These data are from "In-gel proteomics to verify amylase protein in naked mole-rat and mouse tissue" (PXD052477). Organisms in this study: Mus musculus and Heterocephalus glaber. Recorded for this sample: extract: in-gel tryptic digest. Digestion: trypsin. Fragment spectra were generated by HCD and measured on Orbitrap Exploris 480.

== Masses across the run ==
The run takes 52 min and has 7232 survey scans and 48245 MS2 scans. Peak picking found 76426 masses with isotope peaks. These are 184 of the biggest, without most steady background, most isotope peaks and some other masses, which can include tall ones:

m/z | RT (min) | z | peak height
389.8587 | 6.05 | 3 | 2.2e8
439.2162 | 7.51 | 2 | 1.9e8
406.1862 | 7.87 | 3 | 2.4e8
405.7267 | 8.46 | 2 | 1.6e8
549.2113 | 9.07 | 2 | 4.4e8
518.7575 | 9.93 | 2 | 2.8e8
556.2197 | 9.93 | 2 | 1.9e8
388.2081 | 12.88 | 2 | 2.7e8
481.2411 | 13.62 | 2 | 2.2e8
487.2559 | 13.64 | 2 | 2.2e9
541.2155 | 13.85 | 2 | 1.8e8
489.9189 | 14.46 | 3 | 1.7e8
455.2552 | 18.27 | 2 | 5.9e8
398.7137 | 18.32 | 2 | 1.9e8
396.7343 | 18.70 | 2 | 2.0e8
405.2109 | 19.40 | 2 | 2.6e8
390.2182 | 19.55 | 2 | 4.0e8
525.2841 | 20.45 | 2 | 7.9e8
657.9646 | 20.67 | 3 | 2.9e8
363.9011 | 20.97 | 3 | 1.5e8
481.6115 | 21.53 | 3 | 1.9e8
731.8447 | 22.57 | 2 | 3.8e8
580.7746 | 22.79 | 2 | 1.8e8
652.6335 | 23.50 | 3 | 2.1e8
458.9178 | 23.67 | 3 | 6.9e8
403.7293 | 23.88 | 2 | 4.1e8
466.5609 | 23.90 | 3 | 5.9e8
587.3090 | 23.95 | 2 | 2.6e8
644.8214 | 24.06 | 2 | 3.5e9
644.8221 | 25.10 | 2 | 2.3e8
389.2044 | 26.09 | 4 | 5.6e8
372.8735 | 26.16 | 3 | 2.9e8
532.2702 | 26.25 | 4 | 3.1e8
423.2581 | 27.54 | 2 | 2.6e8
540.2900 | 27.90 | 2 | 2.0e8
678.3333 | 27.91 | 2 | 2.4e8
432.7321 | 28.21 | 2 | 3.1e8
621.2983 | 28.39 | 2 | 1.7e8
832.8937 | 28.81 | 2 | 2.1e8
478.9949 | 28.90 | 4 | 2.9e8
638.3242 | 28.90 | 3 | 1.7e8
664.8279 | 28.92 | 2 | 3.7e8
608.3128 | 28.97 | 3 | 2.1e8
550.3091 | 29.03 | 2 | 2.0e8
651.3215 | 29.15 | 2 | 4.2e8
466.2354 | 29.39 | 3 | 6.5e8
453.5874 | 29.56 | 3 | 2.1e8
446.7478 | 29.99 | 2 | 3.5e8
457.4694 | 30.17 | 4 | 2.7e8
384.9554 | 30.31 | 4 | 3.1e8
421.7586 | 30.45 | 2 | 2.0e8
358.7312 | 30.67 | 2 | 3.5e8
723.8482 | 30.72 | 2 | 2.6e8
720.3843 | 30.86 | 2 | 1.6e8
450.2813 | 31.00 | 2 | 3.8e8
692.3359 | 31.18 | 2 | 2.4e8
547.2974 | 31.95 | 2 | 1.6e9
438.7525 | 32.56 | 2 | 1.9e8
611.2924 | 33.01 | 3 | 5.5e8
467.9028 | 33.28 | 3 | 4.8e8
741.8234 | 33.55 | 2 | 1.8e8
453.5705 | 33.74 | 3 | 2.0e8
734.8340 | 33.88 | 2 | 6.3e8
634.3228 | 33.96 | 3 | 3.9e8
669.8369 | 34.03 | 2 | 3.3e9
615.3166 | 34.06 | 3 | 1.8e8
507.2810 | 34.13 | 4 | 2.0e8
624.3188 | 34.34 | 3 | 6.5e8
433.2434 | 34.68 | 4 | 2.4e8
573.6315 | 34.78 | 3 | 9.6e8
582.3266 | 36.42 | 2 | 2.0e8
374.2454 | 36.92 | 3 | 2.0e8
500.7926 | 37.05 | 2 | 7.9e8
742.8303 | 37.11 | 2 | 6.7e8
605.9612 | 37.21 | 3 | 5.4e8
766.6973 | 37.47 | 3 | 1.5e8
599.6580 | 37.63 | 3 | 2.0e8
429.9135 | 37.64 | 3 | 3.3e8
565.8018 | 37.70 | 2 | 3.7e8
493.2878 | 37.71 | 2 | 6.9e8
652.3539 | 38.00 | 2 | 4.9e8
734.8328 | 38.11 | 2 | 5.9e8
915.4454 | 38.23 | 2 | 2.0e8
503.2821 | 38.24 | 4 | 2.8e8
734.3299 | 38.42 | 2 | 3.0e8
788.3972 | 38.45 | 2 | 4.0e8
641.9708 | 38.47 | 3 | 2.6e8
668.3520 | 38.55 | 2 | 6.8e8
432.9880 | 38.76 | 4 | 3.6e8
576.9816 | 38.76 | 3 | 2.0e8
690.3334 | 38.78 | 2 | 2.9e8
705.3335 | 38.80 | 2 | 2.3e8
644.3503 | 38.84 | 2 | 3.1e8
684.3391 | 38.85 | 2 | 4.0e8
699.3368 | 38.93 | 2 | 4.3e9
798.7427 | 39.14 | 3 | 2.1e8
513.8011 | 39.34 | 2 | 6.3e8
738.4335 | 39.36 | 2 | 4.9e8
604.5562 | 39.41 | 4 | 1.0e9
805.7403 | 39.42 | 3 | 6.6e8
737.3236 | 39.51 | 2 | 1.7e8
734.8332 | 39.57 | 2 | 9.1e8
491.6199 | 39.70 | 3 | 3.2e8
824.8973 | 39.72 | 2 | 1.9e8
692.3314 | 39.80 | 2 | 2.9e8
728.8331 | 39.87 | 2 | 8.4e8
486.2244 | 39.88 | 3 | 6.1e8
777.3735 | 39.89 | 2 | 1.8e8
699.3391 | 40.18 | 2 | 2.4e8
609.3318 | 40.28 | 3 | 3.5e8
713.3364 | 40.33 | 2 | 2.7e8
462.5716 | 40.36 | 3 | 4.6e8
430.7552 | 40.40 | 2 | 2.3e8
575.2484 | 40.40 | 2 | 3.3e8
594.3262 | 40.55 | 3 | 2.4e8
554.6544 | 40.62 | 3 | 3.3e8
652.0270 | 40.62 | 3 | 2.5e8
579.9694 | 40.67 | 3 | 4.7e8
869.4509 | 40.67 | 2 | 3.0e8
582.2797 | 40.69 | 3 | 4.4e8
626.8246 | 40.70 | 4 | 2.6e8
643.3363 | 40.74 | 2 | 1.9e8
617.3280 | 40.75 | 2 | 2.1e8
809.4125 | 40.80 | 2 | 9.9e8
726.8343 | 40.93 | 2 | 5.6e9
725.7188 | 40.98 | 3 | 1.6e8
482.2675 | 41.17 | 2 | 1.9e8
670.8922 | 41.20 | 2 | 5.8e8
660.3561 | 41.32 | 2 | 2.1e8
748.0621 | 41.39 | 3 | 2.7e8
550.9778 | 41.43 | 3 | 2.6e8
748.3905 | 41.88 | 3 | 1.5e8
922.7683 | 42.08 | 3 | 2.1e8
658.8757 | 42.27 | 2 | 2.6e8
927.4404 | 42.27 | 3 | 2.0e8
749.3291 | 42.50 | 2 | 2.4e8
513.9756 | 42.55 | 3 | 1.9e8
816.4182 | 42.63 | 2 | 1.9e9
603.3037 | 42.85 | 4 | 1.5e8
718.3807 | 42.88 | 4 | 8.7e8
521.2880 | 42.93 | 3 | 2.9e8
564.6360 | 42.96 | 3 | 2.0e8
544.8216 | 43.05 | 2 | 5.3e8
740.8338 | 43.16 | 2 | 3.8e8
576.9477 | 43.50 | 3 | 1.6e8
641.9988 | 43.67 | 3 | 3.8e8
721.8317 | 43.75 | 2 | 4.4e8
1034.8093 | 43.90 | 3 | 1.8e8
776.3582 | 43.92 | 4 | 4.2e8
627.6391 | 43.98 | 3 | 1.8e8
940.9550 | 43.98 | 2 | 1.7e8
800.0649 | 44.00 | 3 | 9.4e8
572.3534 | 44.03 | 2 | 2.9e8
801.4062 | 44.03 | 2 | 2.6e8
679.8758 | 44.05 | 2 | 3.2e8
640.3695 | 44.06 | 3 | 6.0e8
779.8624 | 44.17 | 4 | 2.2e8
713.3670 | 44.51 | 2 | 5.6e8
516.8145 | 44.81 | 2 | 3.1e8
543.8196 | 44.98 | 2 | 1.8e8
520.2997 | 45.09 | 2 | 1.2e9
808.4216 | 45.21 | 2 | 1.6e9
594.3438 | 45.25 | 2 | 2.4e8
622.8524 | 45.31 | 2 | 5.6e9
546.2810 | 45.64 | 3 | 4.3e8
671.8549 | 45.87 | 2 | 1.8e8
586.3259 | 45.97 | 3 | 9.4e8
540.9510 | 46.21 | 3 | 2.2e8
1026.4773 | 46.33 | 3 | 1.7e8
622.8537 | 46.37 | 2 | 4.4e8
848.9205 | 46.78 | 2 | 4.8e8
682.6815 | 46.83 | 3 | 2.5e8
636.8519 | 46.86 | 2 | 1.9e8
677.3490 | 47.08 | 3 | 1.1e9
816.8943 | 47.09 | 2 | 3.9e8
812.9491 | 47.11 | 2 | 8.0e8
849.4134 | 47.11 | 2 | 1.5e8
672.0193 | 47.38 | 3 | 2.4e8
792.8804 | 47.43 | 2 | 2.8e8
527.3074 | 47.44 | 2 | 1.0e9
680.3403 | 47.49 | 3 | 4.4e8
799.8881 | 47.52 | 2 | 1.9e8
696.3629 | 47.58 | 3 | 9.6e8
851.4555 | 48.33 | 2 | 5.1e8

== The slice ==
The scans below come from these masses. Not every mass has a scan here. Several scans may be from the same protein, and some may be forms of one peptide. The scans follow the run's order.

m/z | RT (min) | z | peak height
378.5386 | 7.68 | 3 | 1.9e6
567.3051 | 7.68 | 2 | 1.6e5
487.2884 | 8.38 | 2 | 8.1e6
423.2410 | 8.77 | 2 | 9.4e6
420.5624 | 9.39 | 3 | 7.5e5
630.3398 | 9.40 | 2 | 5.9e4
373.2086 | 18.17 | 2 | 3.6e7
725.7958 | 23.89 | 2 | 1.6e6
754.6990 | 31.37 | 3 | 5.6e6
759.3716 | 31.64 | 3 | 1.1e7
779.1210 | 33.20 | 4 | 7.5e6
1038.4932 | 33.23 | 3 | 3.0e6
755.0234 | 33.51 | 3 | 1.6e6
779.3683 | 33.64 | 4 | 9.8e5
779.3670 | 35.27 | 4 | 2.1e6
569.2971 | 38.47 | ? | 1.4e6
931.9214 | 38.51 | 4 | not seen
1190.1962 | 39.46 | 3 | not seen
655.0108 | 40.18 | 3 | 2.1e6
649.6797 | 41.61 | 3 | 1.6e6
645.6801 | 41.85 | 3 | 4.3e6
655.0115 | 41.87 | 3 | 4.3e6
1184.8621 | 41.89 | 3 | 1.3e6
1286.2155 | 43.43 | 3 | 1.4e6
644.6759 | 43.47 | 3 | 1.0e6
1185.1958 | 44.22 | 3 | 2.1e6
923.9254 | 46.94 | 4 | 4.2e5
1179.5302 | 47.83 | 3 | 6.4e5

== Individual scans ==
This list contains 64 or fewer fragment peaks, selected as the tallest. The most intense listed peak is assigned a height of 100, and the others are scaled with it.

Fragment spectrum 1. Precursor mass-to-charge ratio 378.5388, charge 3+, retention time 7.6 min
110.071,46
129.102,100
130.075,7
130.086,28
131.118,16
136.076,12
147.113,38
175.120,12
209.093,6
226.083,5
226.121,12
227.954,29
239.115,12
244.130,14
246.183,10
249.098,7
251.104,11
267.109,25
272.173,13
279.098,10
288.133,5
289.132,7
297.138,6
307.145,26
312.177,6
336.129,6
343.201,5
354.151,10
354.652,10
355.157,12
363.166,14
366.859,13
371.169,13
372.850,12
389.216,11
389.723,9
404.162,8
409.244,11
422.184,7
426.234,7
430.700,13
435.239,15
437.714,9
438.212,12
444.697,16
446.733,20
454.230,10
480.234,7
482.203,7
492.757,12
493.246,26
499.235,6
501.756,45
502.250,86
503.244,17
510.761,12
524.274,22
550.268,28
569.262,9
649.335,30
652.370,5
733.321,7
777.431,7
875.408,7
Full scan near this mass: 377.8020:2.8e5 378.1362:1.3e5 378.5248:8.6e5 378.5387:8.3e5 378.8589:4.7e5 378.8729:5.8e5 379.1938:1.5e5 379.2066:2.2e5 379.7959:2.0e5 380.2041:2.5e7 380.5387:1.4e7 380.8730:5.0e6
Best hit: LQDKVDKC[Carbamidomethyl]K
ID confidence: 0.99
Peak annotations:
147.113	y_1+
307.145	y_2+
435.239	y_3+
550.268	y_4+
649.335	y_5+
777.431	y_6+
389.216	y_6++
446.733	y_7++
510.761	y_8++
129.102	y_1-H2O+
130.086	y_1-NH3+
289.132	y_2-H2O+
501.756	y_8-H2O++
502.250	y_8-NH3++
343.201	int DKV
404.162	int DKC[Carbamidomethyl]

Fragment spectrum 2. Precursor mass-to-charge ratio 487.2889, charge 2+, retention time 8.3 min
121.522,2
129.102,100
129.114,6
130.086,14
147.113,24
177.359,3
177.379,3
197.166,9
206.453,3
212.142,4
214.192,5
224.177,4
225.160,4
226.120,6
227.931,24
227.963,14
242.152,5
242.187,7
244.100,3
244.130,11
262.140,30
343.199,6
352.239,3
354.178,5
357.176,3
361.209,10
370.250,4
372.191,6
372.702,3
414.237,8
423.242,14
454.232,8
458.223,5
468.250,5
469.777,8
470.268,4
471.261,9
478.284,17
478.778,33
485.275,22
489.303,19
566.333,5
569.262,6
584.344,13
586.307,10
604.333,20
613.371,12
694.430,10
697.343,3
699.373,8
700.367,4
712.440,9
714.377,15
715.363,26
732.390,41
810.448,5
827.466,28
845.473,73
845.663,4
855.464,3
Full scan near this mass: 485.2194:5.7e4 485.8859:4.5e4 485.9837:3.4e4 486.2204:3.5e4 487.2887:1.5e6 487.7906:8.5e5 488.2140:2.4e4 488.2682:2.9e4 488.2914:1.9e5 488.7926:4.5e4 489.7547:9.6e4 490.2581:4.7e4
Best hit: KLQDKVDK
ID confidence: 0.99
Peak annotations:
147.113	y_1+
262.140	y_2+
361.209	y_3+
489.303	y_4+
604.333	y_5+
732.390	y_6+
845.473	y_7+
423.242	y_7++
242.187	b_2+
370.250	b_3+
485.275	b_4+
613.371	b_5+
712.440	b_6+
827.466	b_7+
414.237	b_7++
129.102	y_1-H2O+
130.086	y_1-NH3+
244.130	y_2-H2O+
343.199	y_3-H2O+
714.377	y_6-H2O+
715.363	y_6-NH3+
224.177	b_2-H2O+
225.160	b_2-NH3+
352.239	b_3-H2O+
468.250	b_4-NH3+
694.430	b_6-H2O+
810.448	b_7-NH3+
214.192	a_2+
478.284	p-H2O++
478.778	p-NH3++
242.152	int LQ
357.176	int LQD
372.191	int QDK
471.261	int QDKV

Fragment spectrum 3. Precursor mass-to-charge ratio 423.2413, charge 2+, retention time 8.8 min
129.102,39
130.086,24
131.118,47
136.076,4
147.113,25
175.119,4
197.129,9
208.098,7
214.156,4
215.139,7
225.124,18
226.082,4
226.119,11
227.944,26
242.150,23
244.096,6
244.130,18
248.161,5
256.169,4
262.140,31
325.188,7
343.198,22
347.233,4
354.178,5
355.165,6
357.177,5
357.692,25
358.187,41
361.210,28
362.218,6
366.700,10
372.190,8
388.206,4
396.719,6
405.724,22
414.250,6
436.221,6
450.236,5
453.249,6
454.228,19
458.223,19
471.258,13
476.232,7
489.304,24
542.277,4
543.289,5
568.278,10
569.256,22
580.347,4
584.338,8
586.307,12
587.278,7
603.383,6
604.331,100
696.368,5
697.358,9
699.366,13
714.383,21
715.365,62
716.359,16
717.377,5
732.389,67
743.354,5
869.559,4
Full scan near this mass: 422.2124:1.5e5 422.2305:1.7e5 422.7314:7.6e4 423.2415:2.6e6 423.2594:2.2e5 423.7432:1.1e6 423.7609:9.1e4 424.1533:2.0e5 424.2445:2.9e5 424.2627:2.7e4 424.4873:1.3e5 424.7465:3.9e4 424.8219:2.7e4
Compared with scan 2, the neutral mass is about 128.10 Da lighter. Recurring here: scan 2's y_1+, y_2+, y_3+, y_4+, y_5+ and y_6+. Moved by the same mass: scan 2's b_3+ to 242.150 (b_2+ here), b_4+ to 357.177 (b_3+ here), b_6+ to 584.338 (b_5+ here), b_7+ to 699.366 (b_6+ here).
Best hit: LQDKVDK
ID confidence: 0.98
Peak annotations:
147.113	y_1+
262.140	y_2+
361.210	y_3+
489.304	y_4+
604.331	y_5+
732.389	y_6+
366.700	y_6++
242.150	b_2+
357.177	b_3+
584.338	b_5+
699.366	b_6+
129.102	y_1-H2O+
130.086	y_1-NH3+
244.130	y_2-H2O+
343.198	y_3-H2O+
714.383	y_6-H2O+
715.365	y_6-NH3+
357.692	y_6-H2O++
358.187	y_6-NH3++
225.124	b_2-NH3+
214.156	a_2+
372.190	int QDK
458.223	int DKVD
471.258	int QDKV

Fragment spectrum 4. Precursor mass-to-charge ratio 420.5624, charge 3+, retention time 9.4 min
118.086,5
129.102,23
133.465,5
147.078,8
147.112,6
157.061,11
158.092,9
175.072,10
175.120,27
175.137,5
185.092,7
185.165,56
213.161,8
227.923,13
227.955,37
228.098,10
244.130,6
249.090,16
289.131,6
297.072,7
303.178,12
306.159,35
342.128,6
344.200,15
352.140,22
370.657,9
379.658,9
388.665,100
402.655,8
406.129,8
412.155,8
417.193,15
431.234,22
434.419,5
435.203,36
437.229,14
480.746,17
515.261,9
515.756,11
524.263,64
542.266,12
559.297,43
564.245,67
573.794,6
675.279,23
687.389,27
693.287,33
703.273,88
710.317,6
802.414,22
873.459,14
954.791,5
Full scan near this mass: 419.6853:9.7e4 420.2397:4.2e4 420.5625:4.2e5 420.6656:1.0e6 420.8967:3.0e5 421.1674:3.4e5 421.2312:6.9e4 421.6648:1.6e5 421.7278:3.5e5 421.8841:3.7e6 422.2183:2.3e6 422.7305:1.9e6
Best hit: LVSSADKQQAGR
ID confidence: 0.99
Peak annotations:
175.120	y_1+
303.178	y_3+
431.234	y_4+
559.297	y_5+
687.389	y_6+
344.200	y_6++
802.414	y_7+
873.459	y_8+
437.229	y_8++
480.746	y_9++
524.263	y_10++
573.794	y_11++
213.161	b_2+
158.092	y_1-NH3+
542.266	y_5-NH3+
515.261	y_10-H2O++
515.756	y_10-NH3++
185.165	a_2+

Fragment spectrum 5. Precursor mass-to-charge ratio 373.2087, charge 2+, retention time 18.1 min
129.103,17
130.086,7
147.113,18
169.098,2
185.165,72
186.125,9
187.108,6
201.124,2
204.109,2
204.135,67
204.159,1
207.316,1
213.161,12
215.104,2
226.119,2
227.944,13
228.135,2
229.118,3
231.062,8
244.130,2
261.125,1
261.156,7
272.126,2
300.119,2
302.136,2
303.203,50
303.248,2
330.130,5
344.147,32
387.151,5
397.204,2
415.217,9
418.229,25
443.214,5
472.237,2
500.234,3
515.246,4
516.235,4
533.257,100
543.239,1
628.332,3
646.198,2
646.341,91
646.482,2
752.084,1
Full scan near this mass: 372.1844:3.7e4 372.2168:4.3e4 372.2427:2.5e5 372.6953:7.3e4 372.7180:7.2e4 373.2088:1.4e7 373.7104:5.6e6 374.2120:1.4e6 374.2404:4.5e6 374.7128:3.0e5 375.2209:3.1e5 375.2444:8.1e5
Best hit: VLDDVGK
ID confidence: 0.99
Peak annotations:
147.113	y_1+
204.135	y_2+
303.203	y_3+
418.229	y_4+
533.257	y_5+
646.341	y_6+
213.161	b_2+
443.214	b_4+
129.103	y_1-H2O+
130.086	y_1-NH3+
186.125	y_2-H2O+
187.108	y_2-NH3+
515.246	y_5-H2O+
516.235	y_5-NH3+
628.332	y_6-H2O+
185.165	a_2+
415.217	a_4+
201.124	int LD-CO
215.104	int DV
229.118	int LD
231.062	int DD
272.126	int DVG
330.130	int DDV
344.147	int LDD
387.151	int DDVG

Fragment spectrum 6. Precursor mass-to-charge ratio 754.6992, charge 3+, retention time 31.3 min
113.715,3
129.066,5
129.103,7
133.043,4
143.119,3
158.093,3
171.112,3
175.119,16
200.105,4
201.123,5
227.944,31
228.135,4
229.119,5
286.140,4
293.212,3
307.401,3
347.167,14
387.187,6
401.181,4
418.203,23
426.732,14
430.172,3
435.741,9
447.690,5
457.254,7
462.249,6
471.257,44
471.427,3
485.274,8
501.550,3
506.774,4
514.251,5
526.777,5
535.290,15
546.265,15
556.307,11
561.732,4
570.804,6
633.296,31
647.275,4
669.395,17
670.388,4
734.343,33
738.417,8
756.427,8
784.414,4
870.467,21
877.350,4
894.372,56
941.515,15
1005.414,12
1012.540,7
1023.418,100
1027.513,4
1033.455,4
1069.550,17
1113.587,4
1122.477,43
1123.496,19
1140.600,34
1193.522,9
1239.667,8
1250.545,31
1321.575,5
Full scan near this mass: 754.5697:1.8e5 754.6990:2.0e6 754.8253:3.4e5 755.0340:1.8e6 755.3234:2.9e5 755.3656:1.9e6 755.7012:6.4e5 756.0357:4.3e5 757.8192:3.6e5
Best hit: KVEGAALSNAAGAVEC[Carbamidomethyl]TSQAGDR
ID confidence: 0.99
Peak annotations:
175.119	y_1+
347.167	y_3+
418.203	y_4+
546.265	y_5+
633.296	y_6+
734.343	y_7+
894.372	y_8+
447.690	y_8++
1023.418	y_9+
1122.477	y_10+
1193.522	y_11+
1250.545	y_12+
1321.575	y_13+
485.274	b_5+
556.307	b_6+
669.395	b_7+
756.427	b_8+
870.467	b_9+
435.741	b_9++
941.515	b_10+
471.257	b_10++
1012.540	b_11+
506.774	b_11++
1069.550	b_12+
535.290	b_12++
1140.600	b_13+
570.804	b_13++
1239.667	b_14+
158.093	y_1-NH3+
401.181	y_4-NH3+
877.350	y_8-NH3+
1005.414	y_9-H2O+
738.417	b_8-H2O+
426.732	b_9-H2O++
462.249	b_10-H2O++
526.777	b_12-NH3++
129.066	int GA
143.119	int AV-CO
171.112	int AV
200.105	int QA
201.123	int LS
228.135	int GAV
229.119	int VE
286.140	int VEG
133.043	imm(C(cam))

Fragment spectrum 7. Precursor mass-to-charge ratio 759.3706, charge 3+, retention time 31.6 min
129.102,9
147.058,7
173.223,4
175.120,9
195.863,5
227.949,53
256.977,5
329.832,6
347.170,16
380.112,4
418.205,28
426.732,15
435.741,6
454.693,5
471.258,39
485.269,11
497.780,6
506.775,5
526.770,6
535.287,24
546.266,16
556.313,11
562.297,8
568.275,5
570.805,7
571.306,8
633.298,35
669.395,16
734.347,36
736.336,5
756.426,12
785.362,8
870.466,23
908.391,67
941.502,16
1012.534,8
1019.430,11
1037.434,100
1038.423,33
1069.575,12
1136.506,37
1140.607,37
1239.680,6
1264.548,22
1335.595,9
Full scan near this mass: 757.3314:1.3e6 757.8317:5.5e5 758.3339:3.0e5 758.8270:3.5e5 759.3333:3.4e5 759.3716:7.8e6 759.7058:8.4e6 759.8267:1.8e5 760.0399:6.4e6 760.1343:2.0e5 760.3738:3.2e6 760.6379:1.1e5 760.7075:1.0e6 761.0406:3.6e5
Against scan 6, the neutral mass is about 14.01 Da heavier. Recurring here: that scan's b_13++, b_14+, y_1+, y_3+, y_4+, y_5+, y_6+ and y_7+. Moved by the same mass, divided by the ion's charge: that scan's y_8+ to 908.391, y_8++ to 454.693, y_9+ to 1037.434, y_10+ to 1136.506, y_12+ to 1264.548.
Best hit: KVEGAALSNAAGAVEC[Propionamide]TSQAGDR
ID confidence: 0.90
Peak annotations:
175.120	y_1+
347.170	y_3+
418.205	y_4+
546.266	y_5+
633.298	y_6+
734.347	y_7+
908.391	y_8+
454.693	y_8++
1037.434	y_9+
1136.506	y_10+
1264.548	y_12+
1335.595	y_13+
485.269	b_5+
556.313	b_6+
669.395	b_7+
756.426	b_8+
870.466	b_9+
435.741	b_9++
941.502	b_10+
471.258	b_10++
1012.534	b_11+
506.775	b_11++
1069.575	b_12+
535.287	b_12++
1140.607	b_13+
570.805	b_13++
1239.680	b_14+
1019.430	y_9-H2O+
426.732	b_9-H2O++
526.770	b_12-NH3++
562.297	b_13-NH3++
571.306	b_13++ isotope

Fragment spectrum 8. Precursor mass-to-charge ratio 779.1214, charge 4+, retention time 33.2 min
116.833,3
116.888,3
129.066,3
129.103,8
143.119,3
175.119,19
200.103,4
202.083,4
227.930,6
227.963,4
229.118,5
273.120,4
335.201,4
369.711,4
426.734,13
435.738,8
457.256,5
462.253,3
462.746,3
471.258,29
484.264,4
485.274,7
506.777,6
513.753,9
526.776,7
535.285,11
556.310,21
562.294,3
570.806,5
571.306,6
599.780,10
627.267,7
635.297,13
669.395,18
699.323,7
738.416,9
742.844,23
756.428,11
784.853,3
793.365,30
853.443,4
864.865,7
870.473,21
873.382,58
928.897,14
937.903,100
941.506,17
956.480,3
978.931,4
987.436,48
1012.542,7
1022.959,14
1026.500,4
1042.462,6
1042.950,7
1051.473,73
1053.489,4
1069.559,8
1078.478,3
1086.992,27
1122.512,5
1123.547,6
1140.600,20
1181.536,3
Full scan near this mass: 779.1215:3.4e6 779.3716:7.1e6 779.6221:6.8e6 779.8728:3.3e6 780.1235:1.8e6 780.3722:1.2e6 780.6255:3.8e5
Compared with scan 6, this peptide measures about 851.38 Da heavier. The peaks in common include scan 6's b_10++, b_11+, b_11++, b_12+, b_12++, b_13+, b_13++ and y_1+. Moved by the same mass, divided by the ion's charge: that scan's y_8++ to 873.382 (y_16++ here).
Best hit: KVEGAALSNAAGAVEC[Carbamidomethyl]TSQAGDRGSVSSYDR
ID confidence: 0.99
Peak annotations:
175.119	y_1+
627.267	y_5+
1026.500	y_9+
513.753	y_9++
599.780	y_11++
635.297	y_12++
699.323	y_13++
742.844	y_14++
793.365	y_15++
873.382	y_16++
937.903	y_17++
987.436	y_18++
1022.959	y_19++
1051.473	y_20++
1086.992	y_21++
1122.512	y_22++
485.274	b_5+
556.310	b_6+
669.395	b_7+
335.201	b_7++
756.428	b_8+
870.473	b_9+
435.738	b_9++
941.506	b_10+
471.258	b_10++
1012.542	b_11+
506.777	b_11++
1069.559	b_12+
535.285	b_12++
1140.600	b_13+
570.806	b_13++
273.120	y_2-NH3+
1181.536	y_11-NH3+
784.853	y_15-NH3++
864.865	y_16-NH3++
928.897	y_17-H2O++
978.931	y_18-NH3++
1042.462	y_20-H2O++
1042.950	y_20-NH3++
1078.478	y_21-NH3++
738.416	b_8-H2O+
369.711	b_8-H2O++
853.443	b_9-NH3+
426.734	b_9-H2O++
462.253	b_10-H2O++
462.746	b_10-NH3++
526.776	b_12-NH3++
562.294	b_13-NH3++
129.066	int GA
200.103	int QA
202.083	int SN
229.118	int VE
571.306	b_13++ isotope

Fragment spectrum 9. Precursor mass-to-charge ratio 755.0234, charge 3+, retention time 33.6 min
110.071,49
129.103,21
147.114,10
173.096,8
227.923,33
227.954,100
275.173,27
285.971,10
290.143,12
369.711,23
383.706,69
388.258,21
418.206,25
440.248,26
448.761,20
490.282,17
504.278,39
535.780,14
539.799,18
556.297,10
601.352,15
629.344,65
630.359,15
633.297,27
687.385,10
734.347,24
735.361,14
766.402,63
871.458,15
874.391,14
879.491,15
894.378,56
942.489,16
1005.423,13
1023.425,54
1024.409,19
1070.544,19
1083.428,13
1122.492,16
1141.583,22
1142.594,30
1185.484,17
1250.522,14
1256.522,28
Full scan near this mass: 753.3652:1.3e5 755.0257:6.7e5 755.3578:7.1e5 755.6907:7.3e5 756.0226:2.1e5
Compared with scan 6, this peptide measures about 0.97 Da heavier. The peaks in common include scan 6's y_4+, y_6+, y_7+, y_8+, y_9+ and y_10+. Shifted by that mass, divided by the ion's charge: that scan's b_9+ to 871.458, b_10+ to 942.489, b_12+ to 1070.544, b_12++ to 535.780, b_13+ to 1141.583.
Best hit: KVEGAALSN[Deamidated]AAGAVEC[Carbamidomethyl]TSQAGDR
ID confidence: 0.90
Peak annotations:
290.143	y_2+
418.206	y_4+
633.297	y_6+
734.347	y_7+
894.378	y_8+
1023.425	y_9+
1122.492	y_10+
871.458	b_9+
942.489	b_10+
1070.544	b_12+
535.780	b_12++
1141.583	b_13+
1005.423	y_9-H2O+
369.711	b_8-H2O++
1142.594	b_13+ isotope

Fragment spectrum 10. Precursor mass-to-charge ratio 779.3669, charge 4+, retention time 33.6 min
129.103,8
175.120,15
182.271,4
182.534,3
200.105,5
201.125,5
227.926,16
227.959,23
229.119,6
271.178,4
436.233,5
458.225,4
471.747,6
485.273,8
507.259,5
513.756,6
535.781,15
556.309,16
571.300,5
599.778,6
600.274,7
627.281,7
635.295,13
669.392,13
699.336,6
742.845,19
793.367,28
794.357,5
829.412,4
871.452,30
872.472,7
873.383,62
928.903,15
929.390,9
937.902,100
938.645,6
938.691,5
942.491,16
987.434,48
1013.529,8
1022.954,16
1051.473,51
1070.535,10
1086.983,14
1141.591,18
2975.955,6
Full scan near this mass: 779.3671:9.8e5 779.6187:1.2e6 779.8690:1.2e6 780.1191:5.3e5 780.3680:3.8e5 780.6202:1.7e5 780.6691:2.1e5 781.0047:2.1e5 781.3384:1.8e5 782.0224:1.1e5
Relative to scan 8, the neutral mass is about 0.98 Da heavier. Shared peaks include scan 8's y_14++, y_15++, y_16++, y_17++, y_18++, y_19++, y_20++ and y_21++. Moved by the same mass, divided by the ion's charge: that scan's b_9+ to 871.452, b_9++ to 436.233, b_10+ to 942.491, b_10++ to 471.747, b_11+ to 1013.529.
Best hit: KVEGAALSN[Deamidated]AAGAVEC[Carbamidomethyl]TSQAGDRGSVSSYDR
ID confidence: 0.95
Peak annotations:
175.120	y_1+
627.281	y_5+
513.756	y_9++
599.778	y_11++
635.295	y_12++
699.336	y_13++
742.845	y_14++
793.367	y_15++
873.383	y_16++
937.902	y_17++
987.434	y_18++
1022.954	y_19++
1051.473	y_20++
1086.983	y_21++
485.273	b_5+
556.309	b_6+
669.392	b_7+
871.452	b_9+
436.233	b_9++
942.491	b_10+
471.747	b_10++
1013.529	b_11+
507.259	b_11++
1070.535	b_12+
535.781	b_12++
1141.591	b_13+
571.300	b_13++
928.903	y_17-H2O++
929.390	y_17-NH3++
200.105	int QA
201.125	int LS
229.119	int VE
600.274	y_11++ isotope

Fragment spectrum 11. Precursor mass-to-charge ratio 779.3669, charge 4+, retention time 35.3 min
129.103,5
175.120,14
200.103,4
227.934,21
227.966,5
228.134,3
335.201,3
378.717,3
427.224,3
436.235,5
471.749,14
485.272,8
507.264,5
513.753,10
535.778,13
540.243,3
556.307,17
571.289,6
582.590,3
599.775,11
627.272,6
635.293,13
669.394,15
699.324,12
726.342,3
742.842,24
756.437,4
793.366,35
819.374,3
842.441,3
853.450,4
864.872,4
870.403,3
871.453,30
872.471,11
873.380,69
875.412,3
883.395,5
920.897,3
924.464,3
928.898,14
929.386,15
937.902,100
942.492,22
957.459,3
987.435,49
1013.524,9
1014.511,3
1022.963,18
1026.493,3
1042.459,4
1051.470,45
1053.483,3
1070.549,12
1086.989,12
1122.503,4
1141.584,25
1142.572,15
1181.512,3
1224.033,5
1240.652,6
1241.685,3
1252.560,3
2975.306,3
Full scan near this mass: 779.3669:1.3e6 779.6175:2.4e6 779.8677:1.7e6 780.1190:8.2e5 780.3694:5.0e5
The same precursor as scan 10, but 2 min later. The peaks in common include scan 10's y_14++, y_15++, y_16++, y_17++, y_18++, y_19++, y_20++ and y_21++.
Best hit: KVEGAALSN[Deamidated]AAGAVEC[Carbamidomethyl]TSQAGDRGSVSSYDR
ID confidence: 0.99
Peak annotations:
175.120	y_1+
540.243	y_4+
627.272	y_5+
726.342	y_6+
870.403	y_8+
1026.493	y_9+
513.753	y_9++
599.775	y_11++
635.293	y_12++
699.324	y_13++
742.842	y_14++
793.366	y_15++
873.380	y_16++
582.590	y_16+++
937.902	y_17++
987.435	y_18++
1022.963	y_19++
1051.470	y_20++
1086.989	y_21++
1122.503	y_22++
485.272	b_5+
556.307	b_6+
669.394	b_7+
335.201	b_7++
378.717	b_8++
871.453	b_9+
436.235	b_9++
942.492	b_10+
471.749	b_10++
1013.524	b_11+
507.264	b_11++
1070.549	b_12+
535.778	b_12++
1141.584	b_13+
571.289	b_13++
1240.652	b_14+
1181.512	y_11-NH3+
1252.560	y_12-NH3+
864.872	y_16-NH3++
928.898	y_17-H2O++
929.386	y_17-NH3++
1042.459	y_20-H2O++
853.450	b_9-H2O+
427.224	b_9-H2O++
200.103	int QA
228.134	int GAV

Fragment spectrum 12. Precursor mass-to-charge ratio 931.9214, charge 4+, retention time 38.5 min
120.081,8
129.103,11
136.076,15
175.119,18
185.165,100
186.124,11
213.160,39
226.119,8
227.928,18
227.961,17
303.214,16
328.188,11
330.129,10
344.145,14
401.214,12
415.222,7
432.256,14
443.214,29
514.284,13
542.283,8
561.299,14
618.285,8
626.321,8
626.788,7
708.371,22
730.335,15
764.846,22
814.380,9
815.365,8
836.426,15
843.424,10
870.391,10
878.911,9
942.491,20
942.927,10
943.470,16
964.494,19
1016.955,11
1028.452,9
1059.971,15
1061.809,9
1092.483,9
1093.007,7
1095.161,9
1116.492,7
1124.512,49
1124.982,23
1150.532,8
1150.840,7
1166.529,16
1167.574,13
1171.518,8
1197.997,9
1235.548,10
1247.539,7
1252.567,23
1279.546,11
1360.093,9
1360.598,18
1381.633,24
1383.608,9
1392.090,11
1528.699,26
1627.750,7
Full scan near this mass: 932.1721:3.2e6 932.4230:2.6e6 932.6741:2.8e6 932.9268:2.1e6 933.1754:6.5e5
Best hit: VLDDVGKNTPQYM[Oxidation]ESM[Oxidation]EQVFEQC[Carbamidomethyl]QQFEEKR
ID confidence: 0.99
Peak annotations:
175.119	y_1+
303.214	y_2+
432.256	y_3+
561.299	y_4+
708.371	y_5+
836.426	y_6+
964.494	y_7+
1124.512	y_8+
1252.567	y_9+
626.788	y_9++
1381.633	y_10+
1528.699	y_11+
764.846	y_11++
1627.750	y_12+
814.380	y_12++
942.927	y_14++
1059.971	y_16++
1197.997	y_18++
1279.546	y_19++
1392.090	y_21++
1061.809	y_25+++
1171.518	y_28+++
213.160	b_2+
328.188	b_3+
443.214	b_4+
542.283	b_5+
942.491	b_9+
1235.548	y_9-NH3+
618.285	y_9-NH3++
1247.539	y_19-CH4SO++
1360.093	y_21-CH4SO++
185.165	a_2+
415.222	a_4+
186.124	int GK
226.119	int PQ
330.129	int DDV
344.145	int LDD
401.214	int GKNT
120.081	imm(F)
136.076	imm(Y)
1360.598	y_21-CH4SO++ isotope

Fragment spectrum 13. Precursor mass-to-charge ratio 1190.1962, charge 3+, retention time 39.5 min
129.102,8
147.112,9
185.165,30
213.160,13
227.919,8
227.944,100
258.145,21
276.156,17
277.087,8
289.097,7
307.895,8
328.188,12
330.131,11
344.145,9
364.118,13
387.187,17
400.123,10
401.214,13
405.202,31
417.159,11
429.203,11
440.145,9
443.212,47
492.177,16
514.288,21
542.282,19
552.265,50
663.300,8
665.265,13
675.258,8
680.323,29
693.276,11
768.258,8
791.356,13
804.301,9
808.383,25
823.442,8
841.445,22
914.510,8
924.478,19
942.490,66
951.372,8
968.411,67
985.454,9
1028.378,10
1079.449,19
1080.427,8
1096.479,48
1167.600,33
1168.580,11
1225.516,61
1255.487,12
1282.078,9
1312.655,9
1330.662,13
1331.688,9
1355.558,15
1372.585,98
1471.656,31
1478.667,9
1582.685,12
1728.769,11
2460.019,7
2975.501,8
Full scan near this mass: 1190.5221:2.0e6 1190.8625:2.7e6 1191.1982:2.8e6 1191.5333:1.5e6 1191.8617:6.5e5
Compared with scan 12, the neutral mass is about 156.09 Da lighter. Recurring here: scan 12's b_2+, b_3+, b_4+, b_5+ and b_9+. Shifted by that mass: scan 12's y_4+ to 405.202 (y_3+ here), y_6+ to 680.323 (y_5+ here), y_8+ to 968.411 (y_7+ here), y_9+ to 1096.479 (y_8+ here), y_10+ to 1225.516 (y_9+ here).
Best hit: VLDDVGKNTPQYM[Oxidation]ESM[Oxidation]EQVFEQC[Carbamidomethyl]QQFEEK
ID confidence: 0.99
Peak annotations:
147.112	y_1+
276.156	y_2+
405.202	y_3+
552.265	y_4+
680.323	y_5+
808.383	y_6+
968.411	y_7+
1096.479	y_8+
1225.516	y_9+
1372.585	y_10+
1471.656	y_11+
1728.769	y_13+
213.160	b_2+
328.188	b_3+
443.212	b_4+
542.282	b_5+
841.445	b_8+
942.490	b_9+
1167.600	b_11+
1330.662	b_12+
1582.685	b_26++
129.102	y_1-H2O+
258.145	y_2-H2O+
387.187	y_3-H2O+
663.300	y_5-NH3+
791.356	y_6-NH3+
1079.449	y_8-NH3+
1355.558	y_10-NH3+
823.442	b_8-H2O+
924.478	b_9-H2O+
1312.655	b_12-H2O+
185.165	a_2+
514.288	a_5+
277.087	int M[Oxidation]E
289.097	int QC[Carbamidomethyl]
330.131	int DDV
344.145	int LDD
364.118	int M[Oxidation]ES
401.214	int GKNT
492.177	int SM[Oxidation]EQ

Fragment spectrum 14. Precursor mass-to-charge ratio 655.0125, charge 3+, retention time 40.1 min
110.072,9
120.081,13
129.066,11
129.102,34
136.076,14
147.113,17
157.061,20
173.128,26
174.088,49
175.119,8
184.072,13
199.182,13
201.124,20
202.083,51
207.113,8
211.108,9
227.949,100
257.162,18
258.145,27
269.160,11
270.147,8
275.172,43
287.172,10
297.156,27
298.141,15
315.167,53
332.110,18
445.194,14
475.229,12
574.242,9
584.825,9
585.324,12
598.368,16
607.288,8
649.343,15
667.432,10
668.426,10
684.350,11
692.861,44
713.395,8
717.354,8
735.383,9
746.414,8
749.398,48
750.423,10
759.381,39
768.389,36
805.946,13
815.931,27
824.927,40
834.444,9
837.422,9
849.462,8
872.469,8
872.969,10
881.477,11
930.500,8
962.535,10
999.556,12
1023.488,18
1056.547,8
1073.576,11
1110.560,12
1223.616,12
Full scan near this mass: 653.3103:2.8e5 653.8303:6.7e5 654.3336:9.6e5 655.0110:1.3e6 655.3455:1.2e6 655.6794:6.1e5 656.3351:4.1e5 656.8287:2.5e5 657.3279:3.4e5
Best hit: NSLLSEDLEKVKNW[Dioxidation]QK
ID confidence: 0.90
Peak annotations:
147.113	y_1+
275.172	y_2+
607.288	y_4+
735.383	y_5+
834.444	y_6+
962.535	y_7+
768.389	y_12++
824.927	y_13++
881.477	y_14++
202.083	b_2+
315.167	b_3+
129.102	y_1-H2O+
257.162	y_2-H2O+
258.145	y_2-NH3+
475.229	y_3-H2O+
1073.576	y_8-H2O+
759.381	y_12-H2O++
815.931	y_13-H2O++
872.469	y_14-H2O++
872.969	y_14-NH3++
184.072	b_2-H2O+
297.156	b_3-H2O+
298.141	b_3-NH3+
174.088	a_2+
287.172	a_3+
649.343	p-NH3+++
173.128	int SL-CO
201.124	int SL
332.110	int SED
445.194	int LSED

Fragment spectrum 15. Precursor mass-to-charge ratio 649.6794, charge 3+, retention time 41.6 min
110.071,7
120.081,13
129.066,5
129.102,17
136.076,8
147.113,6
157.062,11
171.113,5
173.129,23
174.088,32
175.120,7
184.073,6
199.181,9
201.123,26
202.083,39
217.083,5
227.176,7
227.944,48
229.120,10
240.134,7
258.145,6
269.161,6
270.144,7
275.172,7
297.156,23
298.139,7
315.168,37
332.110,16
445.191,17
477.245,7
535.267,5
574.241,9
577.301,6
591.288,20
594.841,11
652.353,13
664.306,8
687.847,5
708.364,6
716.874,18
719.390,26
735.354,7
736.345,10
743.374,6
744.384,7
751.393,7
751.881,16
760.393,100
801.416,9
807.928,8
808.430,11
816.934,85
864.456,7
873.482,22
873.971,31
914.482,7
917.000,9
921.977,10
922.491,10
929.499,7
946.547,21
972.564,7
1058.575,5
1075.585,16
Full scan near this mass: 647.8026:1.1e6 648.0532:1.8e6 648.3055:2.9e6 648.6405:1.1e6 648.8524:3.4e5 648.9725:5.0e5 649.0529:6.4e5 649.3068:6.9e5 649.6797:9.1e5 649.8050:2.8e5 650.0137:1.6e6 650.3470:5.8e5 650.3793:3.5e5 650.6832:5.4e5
Compared with scan 14, the neutral mass is about 16.00 Da lighter. The peaks in common include scan 14's b_2+, b_3+, y_1+ and y_2+. Shifted by that mass, divided by the ion's charge: scan 14's y_4+ to 591.288, y_5+ to 719.390, y_7+ to 946.547, y_12++ to 760.393, y_13++ to 816.934.
Best hit: NSLLSEDLEKVKNW[Oxidation]QK
ID confidence: 0.90
Peak annotations:
147.113	y_1+
275.172	y_2+
477.245	y_3+
591.288	y_4+
719.390	y_5+
946.547	y_7+
1075.585	y_8+
594.841	y_9++
652.353	y_10++
716.874	y_11++
760.393	y_12++
816.934	y_13++
873.482	y_14++
917.000	y_15++
202.083	b_2+
315.168	b_3+
129.102	y_1-H2O+
258.145	y_2-NH3+
801.416	y_6-NH3+
1058.575	y_8-NH3+
708.364	y_11-NH3++
751.393	y_12-H2O++
751.881	y_12-NH3++
807.928	y_13-H2O++
808.430	y_13-NH3++
184.073	b_2-H2O+
297.156	b_3-H2O+
298.139	b_3-NH3+
174.088	a_2+
173.129	int SL-CO
199.181	int LL-CO
201.123	int SL
217.083	int SE
227.176	int LL
229.120	int DL
332.110	int SED
445.191	int LSED

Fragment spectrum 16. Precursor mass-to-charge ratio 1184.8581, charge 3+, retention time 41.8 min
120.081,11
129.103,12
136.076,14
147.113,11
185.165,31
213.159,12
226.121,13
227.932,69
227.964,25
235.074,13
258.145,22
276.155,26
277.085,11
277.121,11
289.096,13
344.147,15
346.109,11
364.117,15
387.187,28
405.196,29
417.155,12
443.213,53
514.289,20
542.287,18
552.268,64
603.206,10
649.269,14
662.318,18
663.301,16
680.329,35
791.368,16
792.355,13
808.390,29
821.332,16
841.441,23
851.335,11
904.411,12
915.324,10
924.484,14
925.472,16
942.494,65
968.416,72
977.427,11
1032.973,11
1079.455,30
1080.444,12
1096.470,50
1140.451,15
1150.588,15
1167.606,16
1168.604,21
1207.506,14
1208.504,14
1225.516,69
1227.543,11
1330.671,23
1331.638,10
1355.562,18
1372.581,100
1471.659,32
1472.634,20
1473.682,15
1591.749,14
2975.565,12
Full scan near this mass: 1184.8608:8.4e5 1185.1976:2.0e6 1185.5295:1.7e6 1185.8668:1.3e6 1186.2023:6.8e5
Relative to scan 13, this peptide measures about 16.01 Da lighter. The peaks in common include scan 13's y_4+, y_5+, y_6+, y_7+, y_8+, y_9+, y_10+ and y_11+.
Best hit: VLDDVGKNTPQYMESM[Oxidation]EQVFEQC[Carbamidomethyl]QQFEEK
ID confidence: 0.55
Could also be: VLDDVGKNTPQYM[Oxidation]ESMEQVFEQC[Carbamidomethyl]QQFEEK (confidence 0.40)
Peak annotations under the best match:
147.113	y_1+
276.155	y_2+
405.196	y_3+
552.268	y_4+
680.329	y_5+
808.390	y_6+
968.416	y_7+
1096.470	y_8+
1225.516	y_9+
1372.581	y_10+
1471.659	y_11+
213.159	b_2+
443.213	b_4+
542.287	b_5+
841.441	b_8+
942.494	b_9+
1167.606	b_11+
1330.671	b_12+
977.427	b_17++
129.103	y_1-H2O+
258.145	y_2-H2O+
387.187	y_3-H2O+
662.318	y_5-H2O+
663.301	y_5-NH3+
791.368	y_6-NH3+
1079.455	y_8-NH3+
1207.506	y_9-H2O+
1208.504	y_9-NH3+
1355.562	y_10-NH3+
924.484	b_9-H2O+
925.472	b_9-NH3+
1150.588	b_11-NH3+
904.411	b_16-NH3++
185.165	a_2+
514.289	a_5+
226.121	int PQ
235.074	int SM[Oxidation]
277.085	int M[Oxidation]E
277.121	int FE
289.096	int QC[Carbamidomethyl]
344.147	int LDD
346.109	int ESM[Oxidation]-H2O
364.117	int ESM[Oxidation]
417.155	int QC[Carbamidomethyl]Q
649.269	int PQYME
120.081	imm(F)
136.076	imm(Y)
1168.604	b_11+ isotope

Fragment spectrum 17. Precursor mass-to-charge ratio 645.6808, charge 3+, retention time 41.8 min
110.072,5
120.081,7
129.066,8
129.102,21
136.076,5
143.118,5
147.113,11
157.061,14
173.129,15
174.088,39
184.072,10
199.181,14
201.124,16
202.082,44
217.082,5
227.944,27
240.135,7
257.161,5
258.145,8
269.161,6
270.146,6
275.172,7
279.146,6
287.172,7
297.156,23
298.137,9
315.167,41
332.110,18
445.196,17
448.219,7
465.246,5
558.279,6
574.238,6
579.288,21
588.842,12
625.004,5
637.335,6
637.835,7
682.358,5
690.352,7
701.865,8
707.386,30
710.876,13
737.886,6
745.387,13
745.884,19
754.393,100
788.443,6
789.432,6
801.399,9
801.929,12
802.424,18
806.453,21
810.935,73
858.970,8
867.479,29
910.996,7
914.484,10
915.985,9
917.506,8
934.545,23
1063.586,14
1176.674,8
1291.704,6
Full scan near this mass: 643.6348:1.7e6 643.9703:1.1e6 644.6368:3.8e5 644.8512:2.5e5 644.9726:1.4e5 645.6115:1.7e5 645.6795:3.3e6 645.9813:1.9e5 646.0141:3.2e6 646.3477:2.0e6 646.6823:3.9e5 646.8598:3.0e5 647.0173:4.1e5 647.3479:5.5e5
Relative to scan 15, this peptide measures about 12.00 Da lighter. Shared peaks include that scan's b_2+, b_3+, y_1+ and y_2+. Shifted by that mass: scan 15's y_3+ to 465.246, y_4+ to 579.288, y_5+ to 707.386, y_7+ to 934.545, y_8+ to 1063.586.
Best hit: NSLLSEDLEKVKNW[Trp->Kynurenin]QK
ID confidence: 0.90
Peak annotations:
147.113	y_1+
275.172	y_2+
465.246	y_3+
579.288	y_4+
707.386	y_5+
806.453	y_6+
934.545	y_7+
1063.586	y_8+
1176.674	y_9+
588.842	y_9++
1291.704	y_10+
710.876	y_11++
754.393	y_12++
810.935	y_13++
867.479	y_14++
910.996	y_15++
202.082	b_2+
315.167	b_3+
129.102	y_1-H2O+
257.161	y_2-H2O+
258.145	y_2-NH3+
448.219	y_3-NH3+
690.352	y_5-NH3+
789.432	y_6-NH3+
637.835	y_10-NH3++
701.865	y_11-H2O++
745.387	y_12-H2O++
745.884	y_12-NH3++
801.929	y_13-H2O++
802.424	y_13-NH3++
858.970	y_14-NH3++
184.072	b_2-H2O+
297.156	b_3-H2O+
298.137	b_3-NH3+
174.088	a_2+
287.172	a_3+
173.129	int SL-CO
201.124	int SL
217.082	int SE
332.110	int SED
445.196	int LSED

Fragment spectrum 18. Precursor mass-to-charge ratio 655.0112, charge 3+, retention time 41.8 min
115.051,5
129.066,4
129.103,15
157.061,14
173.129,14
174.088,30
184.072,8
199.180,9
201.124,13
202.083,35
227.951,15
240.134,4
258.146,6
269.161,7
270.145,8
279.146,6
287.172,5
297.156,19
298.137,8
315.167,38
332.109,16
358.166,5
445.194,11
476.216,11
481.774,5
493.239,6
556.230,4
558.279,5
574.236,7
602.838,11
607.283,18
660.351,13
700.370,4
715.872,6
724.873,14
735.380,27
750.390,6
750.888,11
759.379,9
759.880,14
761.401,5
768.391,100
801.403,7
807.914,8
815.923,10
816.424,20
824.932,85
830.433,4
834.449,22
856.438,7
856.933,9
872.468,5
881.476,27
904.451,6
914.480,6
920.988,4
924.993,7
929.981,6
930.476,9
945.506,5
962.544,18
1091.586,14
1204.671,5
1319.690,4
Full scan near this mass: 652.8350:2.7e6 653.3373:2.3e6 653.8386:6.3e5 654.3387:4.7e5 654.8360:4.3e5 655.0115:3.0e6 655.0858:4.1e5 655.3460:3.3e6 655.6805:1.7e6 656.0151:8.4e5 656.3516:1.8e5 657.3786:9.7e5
The same precursor as scan 14, but 2 min later. Recurring here: scan 14's b_3+, y_4+, y_5+, y_6+, y_7+, y_12++, y_13++ and y_14++.
Best hit: NSLLSEDLEKVKNW[Dioxidation]QK
ID confidence: 0.85
Peak annotations:
493.239	y_3+
607.283	y_4+
735.380	y_5+
834.449	y_6+
962.544	y_7+
481.774	y_7++
1091.586	y_8+
1204.671	y_9+
602.838	y_9++
1319.690	y_10+
660.351	y_10++
724.873	y_11++
768.391	y_12++
824.932	y_13++
881.476	y_14++
924.993	y_15++
202.083	b_2+
315.167	b_3+
129.103	y_1-H2O+
258.146	y_2-NH3+
476.216	y_3-NH3+
715.872	y_11-H2O++
759.379	y_12-H2O++
759.880	y_12-NH3++
815.923	y_13-H2O++
816.424	y_13-NH3++
872.468	y_14-H2O++
184.072	b_2-H2O+
297.156	b_3-H2O+
298.137	b_3-NH3+
174.088	a_2+
287.172	a_3+
173.129	int SL-CO
201.124	int SL
332.109	int SED
445.194	int LSED

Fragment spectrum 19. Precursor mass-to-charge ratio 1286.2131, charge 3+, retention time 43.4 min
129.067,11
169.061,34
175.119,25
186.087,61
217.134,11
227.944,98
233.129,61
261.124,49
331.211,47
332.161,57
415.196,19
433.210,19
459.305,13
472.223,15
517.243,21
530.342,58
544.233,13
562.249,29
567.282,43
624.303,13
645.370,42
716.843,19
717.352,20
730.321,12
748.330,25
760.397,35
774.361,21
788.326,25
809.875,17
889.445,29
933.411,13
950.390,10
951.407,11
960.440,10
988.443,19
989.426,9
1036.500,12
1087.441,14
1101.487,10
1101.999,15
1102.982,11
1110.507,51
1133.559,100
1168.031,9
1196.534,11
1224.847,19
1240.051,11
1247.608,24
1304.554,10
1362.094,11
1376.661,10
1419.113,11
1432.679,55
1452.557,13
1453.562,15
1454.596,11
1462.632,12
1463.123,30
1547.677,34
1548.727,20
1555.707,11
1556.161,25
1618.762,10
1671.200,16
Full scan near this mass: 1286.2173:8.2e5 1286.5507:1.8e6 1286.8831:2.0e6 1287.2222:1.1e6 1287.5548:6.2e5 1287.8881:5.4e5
Best hit: GQPYATEWSDDESGNPFGGNEAN[Deamidated]GGANPFEDDAKGVR
ID confidence: 0.99
Peak annotations:
175.119	y_1+
331.211	y_3+
459.305	y_4+
530.342	y_5+
645.370	y_6+
760.397	y_7+
889.445	y_8+
1036.500	y_9+
1133.559	y_10+
567.282	y_10++
1247.608	y_11+
624.303	y_11++
1432.679	y_14+
716.843	y_14++
774.361	y_15++
1618.762	y_16+
809.875	y_16++
988.443	y_20++
1110.507	y_22++
1419.113	y_28++
1462.632	y_29++
186.087	b_2+
517.243	b_5+
933.411	b_8+
951.407	y_19-NH3++
1101.487	y_22-H2O++
1101.999	y_22-NH3++
169.061	b_2-NH3+
129.067	int GA
233.129	int PY-CO
261.124	int PY
332.161	int PYA
433.210	int PYAT
562.249	int PYATE
748.330	int PYATEW
1463.123	y_29++ isotope

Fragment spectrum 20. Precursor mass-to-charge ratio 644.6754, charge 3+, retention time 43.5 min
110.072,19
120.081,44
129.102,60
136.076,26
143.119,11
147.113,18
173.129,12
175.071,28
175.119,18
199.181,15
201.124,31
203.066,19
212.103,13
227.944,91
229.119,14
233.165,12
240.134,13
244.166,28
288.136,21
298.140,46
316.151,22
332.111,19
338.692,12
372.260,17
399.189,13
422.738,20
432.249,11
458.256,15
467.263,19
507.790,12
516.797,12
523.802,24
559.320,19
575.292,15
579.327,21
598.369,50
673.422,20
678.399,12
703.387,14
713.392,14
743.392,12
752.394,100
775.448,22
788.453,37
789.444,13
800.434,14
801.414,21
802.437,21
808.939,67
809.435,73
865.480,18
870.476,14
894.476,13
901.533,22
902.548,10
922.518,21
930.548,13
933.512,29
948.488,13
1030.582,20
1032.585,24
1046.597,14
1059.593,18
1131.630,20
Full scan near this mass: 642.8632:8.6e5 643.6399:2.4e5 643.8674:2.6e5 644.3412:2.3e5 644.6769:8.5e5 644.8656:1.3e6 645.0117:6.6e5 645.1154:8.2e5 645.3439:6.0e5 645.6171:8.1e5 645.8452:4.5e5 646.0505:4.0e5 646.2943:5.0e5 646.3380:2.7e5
Best hit: N[Deamidated]SLLSEDLEKVKNWQK
ID confidence: 0.98
Peak annotations:
147.113	y_1+
575.292	y_4+
703.387	y_5+
930.548	y_7+
1059.593	y_8+
752.394	y_12++
808.939	y_13++
865.480	y_14++
203.066	b_2+
316.151	b_3+
129.102	y_1-H2O+
743.392	y_12-H2O++
298.140	b_3-H2O+
175.071	a_2+
332.111	int SED
809.435	y_13++ isotope

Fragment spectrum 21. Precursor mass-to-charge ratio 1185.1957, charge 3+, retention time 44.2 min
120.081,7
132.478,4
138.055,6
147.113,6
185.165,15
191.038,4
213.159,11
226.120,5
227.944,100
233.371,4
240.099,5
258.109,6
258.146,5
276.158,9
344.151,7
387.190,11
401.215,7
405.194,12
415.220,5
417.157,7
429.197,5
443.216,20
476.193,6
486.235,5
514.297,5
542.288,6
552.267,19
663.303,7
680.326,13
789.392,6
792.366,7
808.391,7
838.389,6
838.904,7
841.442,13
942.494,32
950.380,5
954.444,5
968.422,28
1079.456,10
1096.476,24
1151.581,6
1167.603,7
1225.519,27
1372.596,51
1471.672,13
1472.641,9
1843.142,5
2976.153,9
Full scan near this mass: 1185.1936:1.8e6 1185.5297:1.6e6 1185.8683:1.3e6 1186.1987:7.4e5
Best hit: VLDDVGKNTPQYM[Oxidation]ESMEQVFEQC[Carbamidomethyl]QQFEEK picked at isotope +1
ID confidence: 0.55
Could also be: VLDDVGKNTPQYMESM[Oxidation]EQVFEQC[Carbamidomethyl]QQFEEK picked at isotope +1 (confidence 0.45)
Peak annotations under the best match:
147.113	y_1+
276.158	y_2+
405.194	y_3+
552.267	y_4+
680.326	y_5+
808.391	y_6+
968.422	y_7+
1096.476	y_8+
1225.519	y_9+
1372.596	y_10+
1471.672	y_11+
213.159	b_2+
443.216	b_4+
542.288	b_5+
841.442	b_8+
942.494	b_9+
1167.603	b_11+
258.146	y_2-H2O+
387.190	y_3-H2O+
663.303	y_5-NH3+
476.193	y_7-NH3++
1079.456	y_8-NH3+
838.389	b_15-H2O++
185.165	a_2+
415.220	a_4+
226.120	int PQ
240.099	int EQ-H2O
258.109	int EQ
401.215	int GKNT
417.157	int QC[Carbamidomethyl]Q
120.081	imm(F)

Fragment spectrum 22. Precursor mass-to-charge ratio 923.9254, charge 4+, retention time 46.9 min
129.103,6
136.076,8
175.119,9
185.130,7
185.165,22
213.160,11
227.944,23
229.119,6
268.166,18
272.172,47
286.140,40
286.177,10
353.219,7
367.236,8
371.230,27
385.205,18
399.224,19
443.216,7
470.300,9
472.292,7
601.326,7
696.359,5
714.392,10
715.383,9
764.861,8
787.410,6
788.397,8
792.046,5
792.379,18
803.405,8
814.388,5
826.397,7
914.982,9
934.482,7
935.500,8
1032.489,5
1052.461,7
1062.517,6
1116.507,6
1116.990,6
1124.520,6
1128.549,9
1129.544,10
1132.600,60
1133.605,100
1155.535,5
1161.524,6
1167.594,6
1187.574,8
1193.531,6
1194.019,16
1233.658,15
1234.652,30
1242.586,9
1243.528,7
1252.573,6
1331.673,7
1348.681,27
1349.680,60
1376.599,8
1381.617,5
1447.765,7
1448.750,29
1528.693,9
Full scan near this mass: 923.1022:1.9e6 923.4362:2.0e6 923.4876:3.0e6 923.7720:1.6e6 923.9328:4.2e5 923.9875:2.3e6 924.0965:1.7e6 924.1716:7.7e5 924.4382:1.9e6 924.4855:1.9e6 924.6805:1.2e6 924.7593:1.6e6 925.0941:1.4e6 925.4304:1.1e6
Relative to scan 12, the neutral mass is about 31.98 Da lighter. The peaks in common include that scan's b_4+, y_1+, y_8+, y_9+, y_10+, y_11+, y_11++ and y_12++.
Best hit: VLDDVGKNTPQYMESMEQVFEQC[Carbamidomethyl]QQFEEKR
ID confidence: 0.90
Peak annotations:
175.119	y_1+
1124.520	y_8+
1252.573	y_9+
1381.617	y_10+
1528.693	y_11+
764.861	y_11++
814.388	y_12++
1116.507	y_17++
213.160	b_2+
443.216	b_4+
1167.594	b_11+
185.165	a_2+
136.076	imm(Y)
Apparently also in the isolation window: LDGLVDTPTGYIESLPR [z=2] - b_2+ 229.119, y_2+ 272.172, b_3+ 286.140, b_4+ 399.224, y_4+ 472.292, y_10+ 1132.600, y_11+ 1233.658, y_12+ 1348.681

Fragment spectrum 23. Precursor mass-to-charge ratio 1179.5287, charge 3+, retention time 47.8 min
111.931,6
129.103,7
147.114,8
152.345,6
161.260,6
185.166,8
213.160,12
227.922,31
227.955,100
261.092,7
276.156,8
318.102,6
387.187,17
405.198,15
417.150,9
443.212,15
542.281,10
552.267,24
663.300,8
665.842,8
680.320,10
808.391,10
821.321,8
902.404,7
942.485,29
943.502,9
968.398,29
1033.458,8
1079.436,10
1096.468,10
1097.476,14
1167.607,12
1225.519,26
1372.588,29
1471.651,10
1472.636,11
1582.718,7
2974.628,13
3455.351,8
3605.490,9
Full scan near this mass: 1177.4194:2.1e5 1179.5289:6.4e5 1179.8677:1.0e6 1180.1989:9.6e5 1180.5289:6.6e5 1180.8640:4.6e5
Relative to scan 13, this peptide measures about 32.00 Da lighter. The peaks in common include that scan's y_4+, y_5+, y_6+, y_7+, y_8+, y_9+, y_10+ and y_11+.
Best hit: VLDDVGKNTPQYMESMEQVFEQC[Carbamidomethyl]QQFEEK
ID confidence: 0.99
Peak annotations:
147.114	y_1+
276.156	y_2+
405.198	y_3+
552.267	y_4+
680.320	y_5+
808.391	y_6+
968.398	y_7+
1096.468	y_8+
1225.519	y_9+
1372.588	y_10+
1471.651	y_11+
213.160	b_2+
443.212	b_4+
542.281	b_5+
942.485	b_9+
1167.607	b_11+
665.842	b_12++
1033.458	b_18++
129.103	y_1-H2O+
387.187	y_3-H2O+
663.300	y_5-NH3+
1079.436	y_8-NH3+
185.166	a_2+
261.092	int ME
1097.476	y_8+ isotope

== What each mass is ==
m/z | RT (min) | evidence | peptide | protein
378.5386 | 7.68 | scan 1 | LQDKVDKC[Carbamidomethyl]K | Pacsin1
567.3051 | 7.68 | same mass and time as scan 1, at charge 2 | LQDKVDKC[Carbamidomethyl]K | Pacsin1
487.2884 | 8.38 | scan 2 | KLQDKVDK | Pacsin1
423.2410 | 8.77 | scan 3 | LQDKVDK | Pacsin1
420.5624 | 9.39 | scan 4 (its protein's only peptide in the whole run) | LVSSADKQQAGR | Tmcc3 (rests on one peptide)
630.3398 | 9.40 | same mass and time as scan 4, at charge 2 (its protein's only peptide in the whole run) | LVSSADKQQAGR | Tmcc3 (rests on one peptide)
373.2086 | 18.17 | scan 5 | VLDDVGK | Pacsin1
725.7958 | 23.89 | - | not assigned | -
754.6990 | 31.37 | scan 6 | KVEGAALSNAAGAVEC[Carbamidomethyl]TSQAGDR | Pacsin1
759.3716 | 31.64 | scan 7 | KVEGAALSNAAGAVEC[Propionamide]TSQAGDR | Pacsin1
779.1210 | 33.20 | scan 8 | KVEGAALSNAAGAVEC[Carbamidomethyl]TSQAGDRGSVSSYDR | Pacsin1
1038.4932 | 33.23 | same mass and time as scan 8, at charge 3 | KVEGAALSNAAGAVEC[Carbamidomethyl]TSQAGDRGSVSSYDR | Pacsin1
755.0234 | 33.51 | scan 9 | KVEGAALSN[Deamidated]AAGAVEC[Carbamidomethyl]TSQAGDR | Pacsin1
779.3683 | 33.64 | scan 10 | KVEGAALSN[Deamidated]AAGAVEC[Carbamidomethyl]TSQAGDRGSVSSYDR | Pacsin1
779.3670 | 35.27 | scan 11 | KVEGAALSN[Deamidated]AAGAVEC[Carbamidomethyl]TSQAGDRGSVSSYDR | Pacsin1
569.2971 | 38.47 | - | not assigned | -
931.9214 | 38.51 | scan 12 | VLDDVGKNTPQYM[Oxidation]ESM[Oxidation]EQVFEQC[Carbamidomethyl]QQFEEKR | Pacsin1
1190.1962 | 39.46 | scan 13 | VLDDVGKNTPQYM[Oxidation]ESM[Oxidation]EQVFEQC[Carbamidomethyl]QQFEEK | Pacsin1
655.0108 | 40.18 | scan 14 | NSLLSEDLEKVKNW[Dioxidation]QK | Pacsin1
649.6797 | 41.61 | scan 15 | NSLLSEDLEKVKNW[Oxidation]QK | Pacsin1
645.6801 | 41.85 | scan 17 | NSLLSEDLEKVKNW[Trp->Kynurenin]QK | Pacsin1
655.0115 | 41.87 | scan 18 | NSLLSEDLEKVKNW[Dioxidation]QK | Pacsin1
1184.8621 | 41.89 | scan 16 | VLDDVGKNTPQYMESM[Oxidation]EQVFEQC[Carbamidomethyl]QQFEEK (site uncertain) | Pacsin1
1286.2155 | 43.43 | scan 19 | GQPYATEWSDDESGNPFGGNEAN[Deamidated]GGANPFEDDAKGVR | Pacsin1
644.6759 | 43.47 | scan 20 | N[Deamidated]SLLSEDLEKVKNWQK | Pacsin1
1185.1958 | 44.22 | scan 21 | VLDDVGKNTPQYM[Oxidation]ESMEQVFEQC[Carbamidomethyl]QQFEEK picked at isotope +1 (site uncertain) | Pacsin1
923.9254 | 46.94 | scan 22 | VLDDVGKNTPQYMESMEQVFEQC[Carbamidomethyl]QQFEEKR | Pacsin1
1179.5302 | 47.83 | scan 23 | VLDDVGKNTPQYMESMEQVFEQC[Carbamidomethyl]QQFEEK | Pacsin1

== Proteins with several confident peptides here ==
- Scans 1, 2, 3, 5, 6, 7, 8, 9, 10, 11, 12, 13, 14, 15, 16, 17, 18, 19, 20, 21, 22 and 23: 10 peptides of Protein kinase C and casein kinase substrate in neurons protein 1 (Pacsin1, A0AAX6P9P7, Heterocephalus glaber). These scans cover residues 103-118, 190-199, 212-241 and 322-389 of its 444 residues.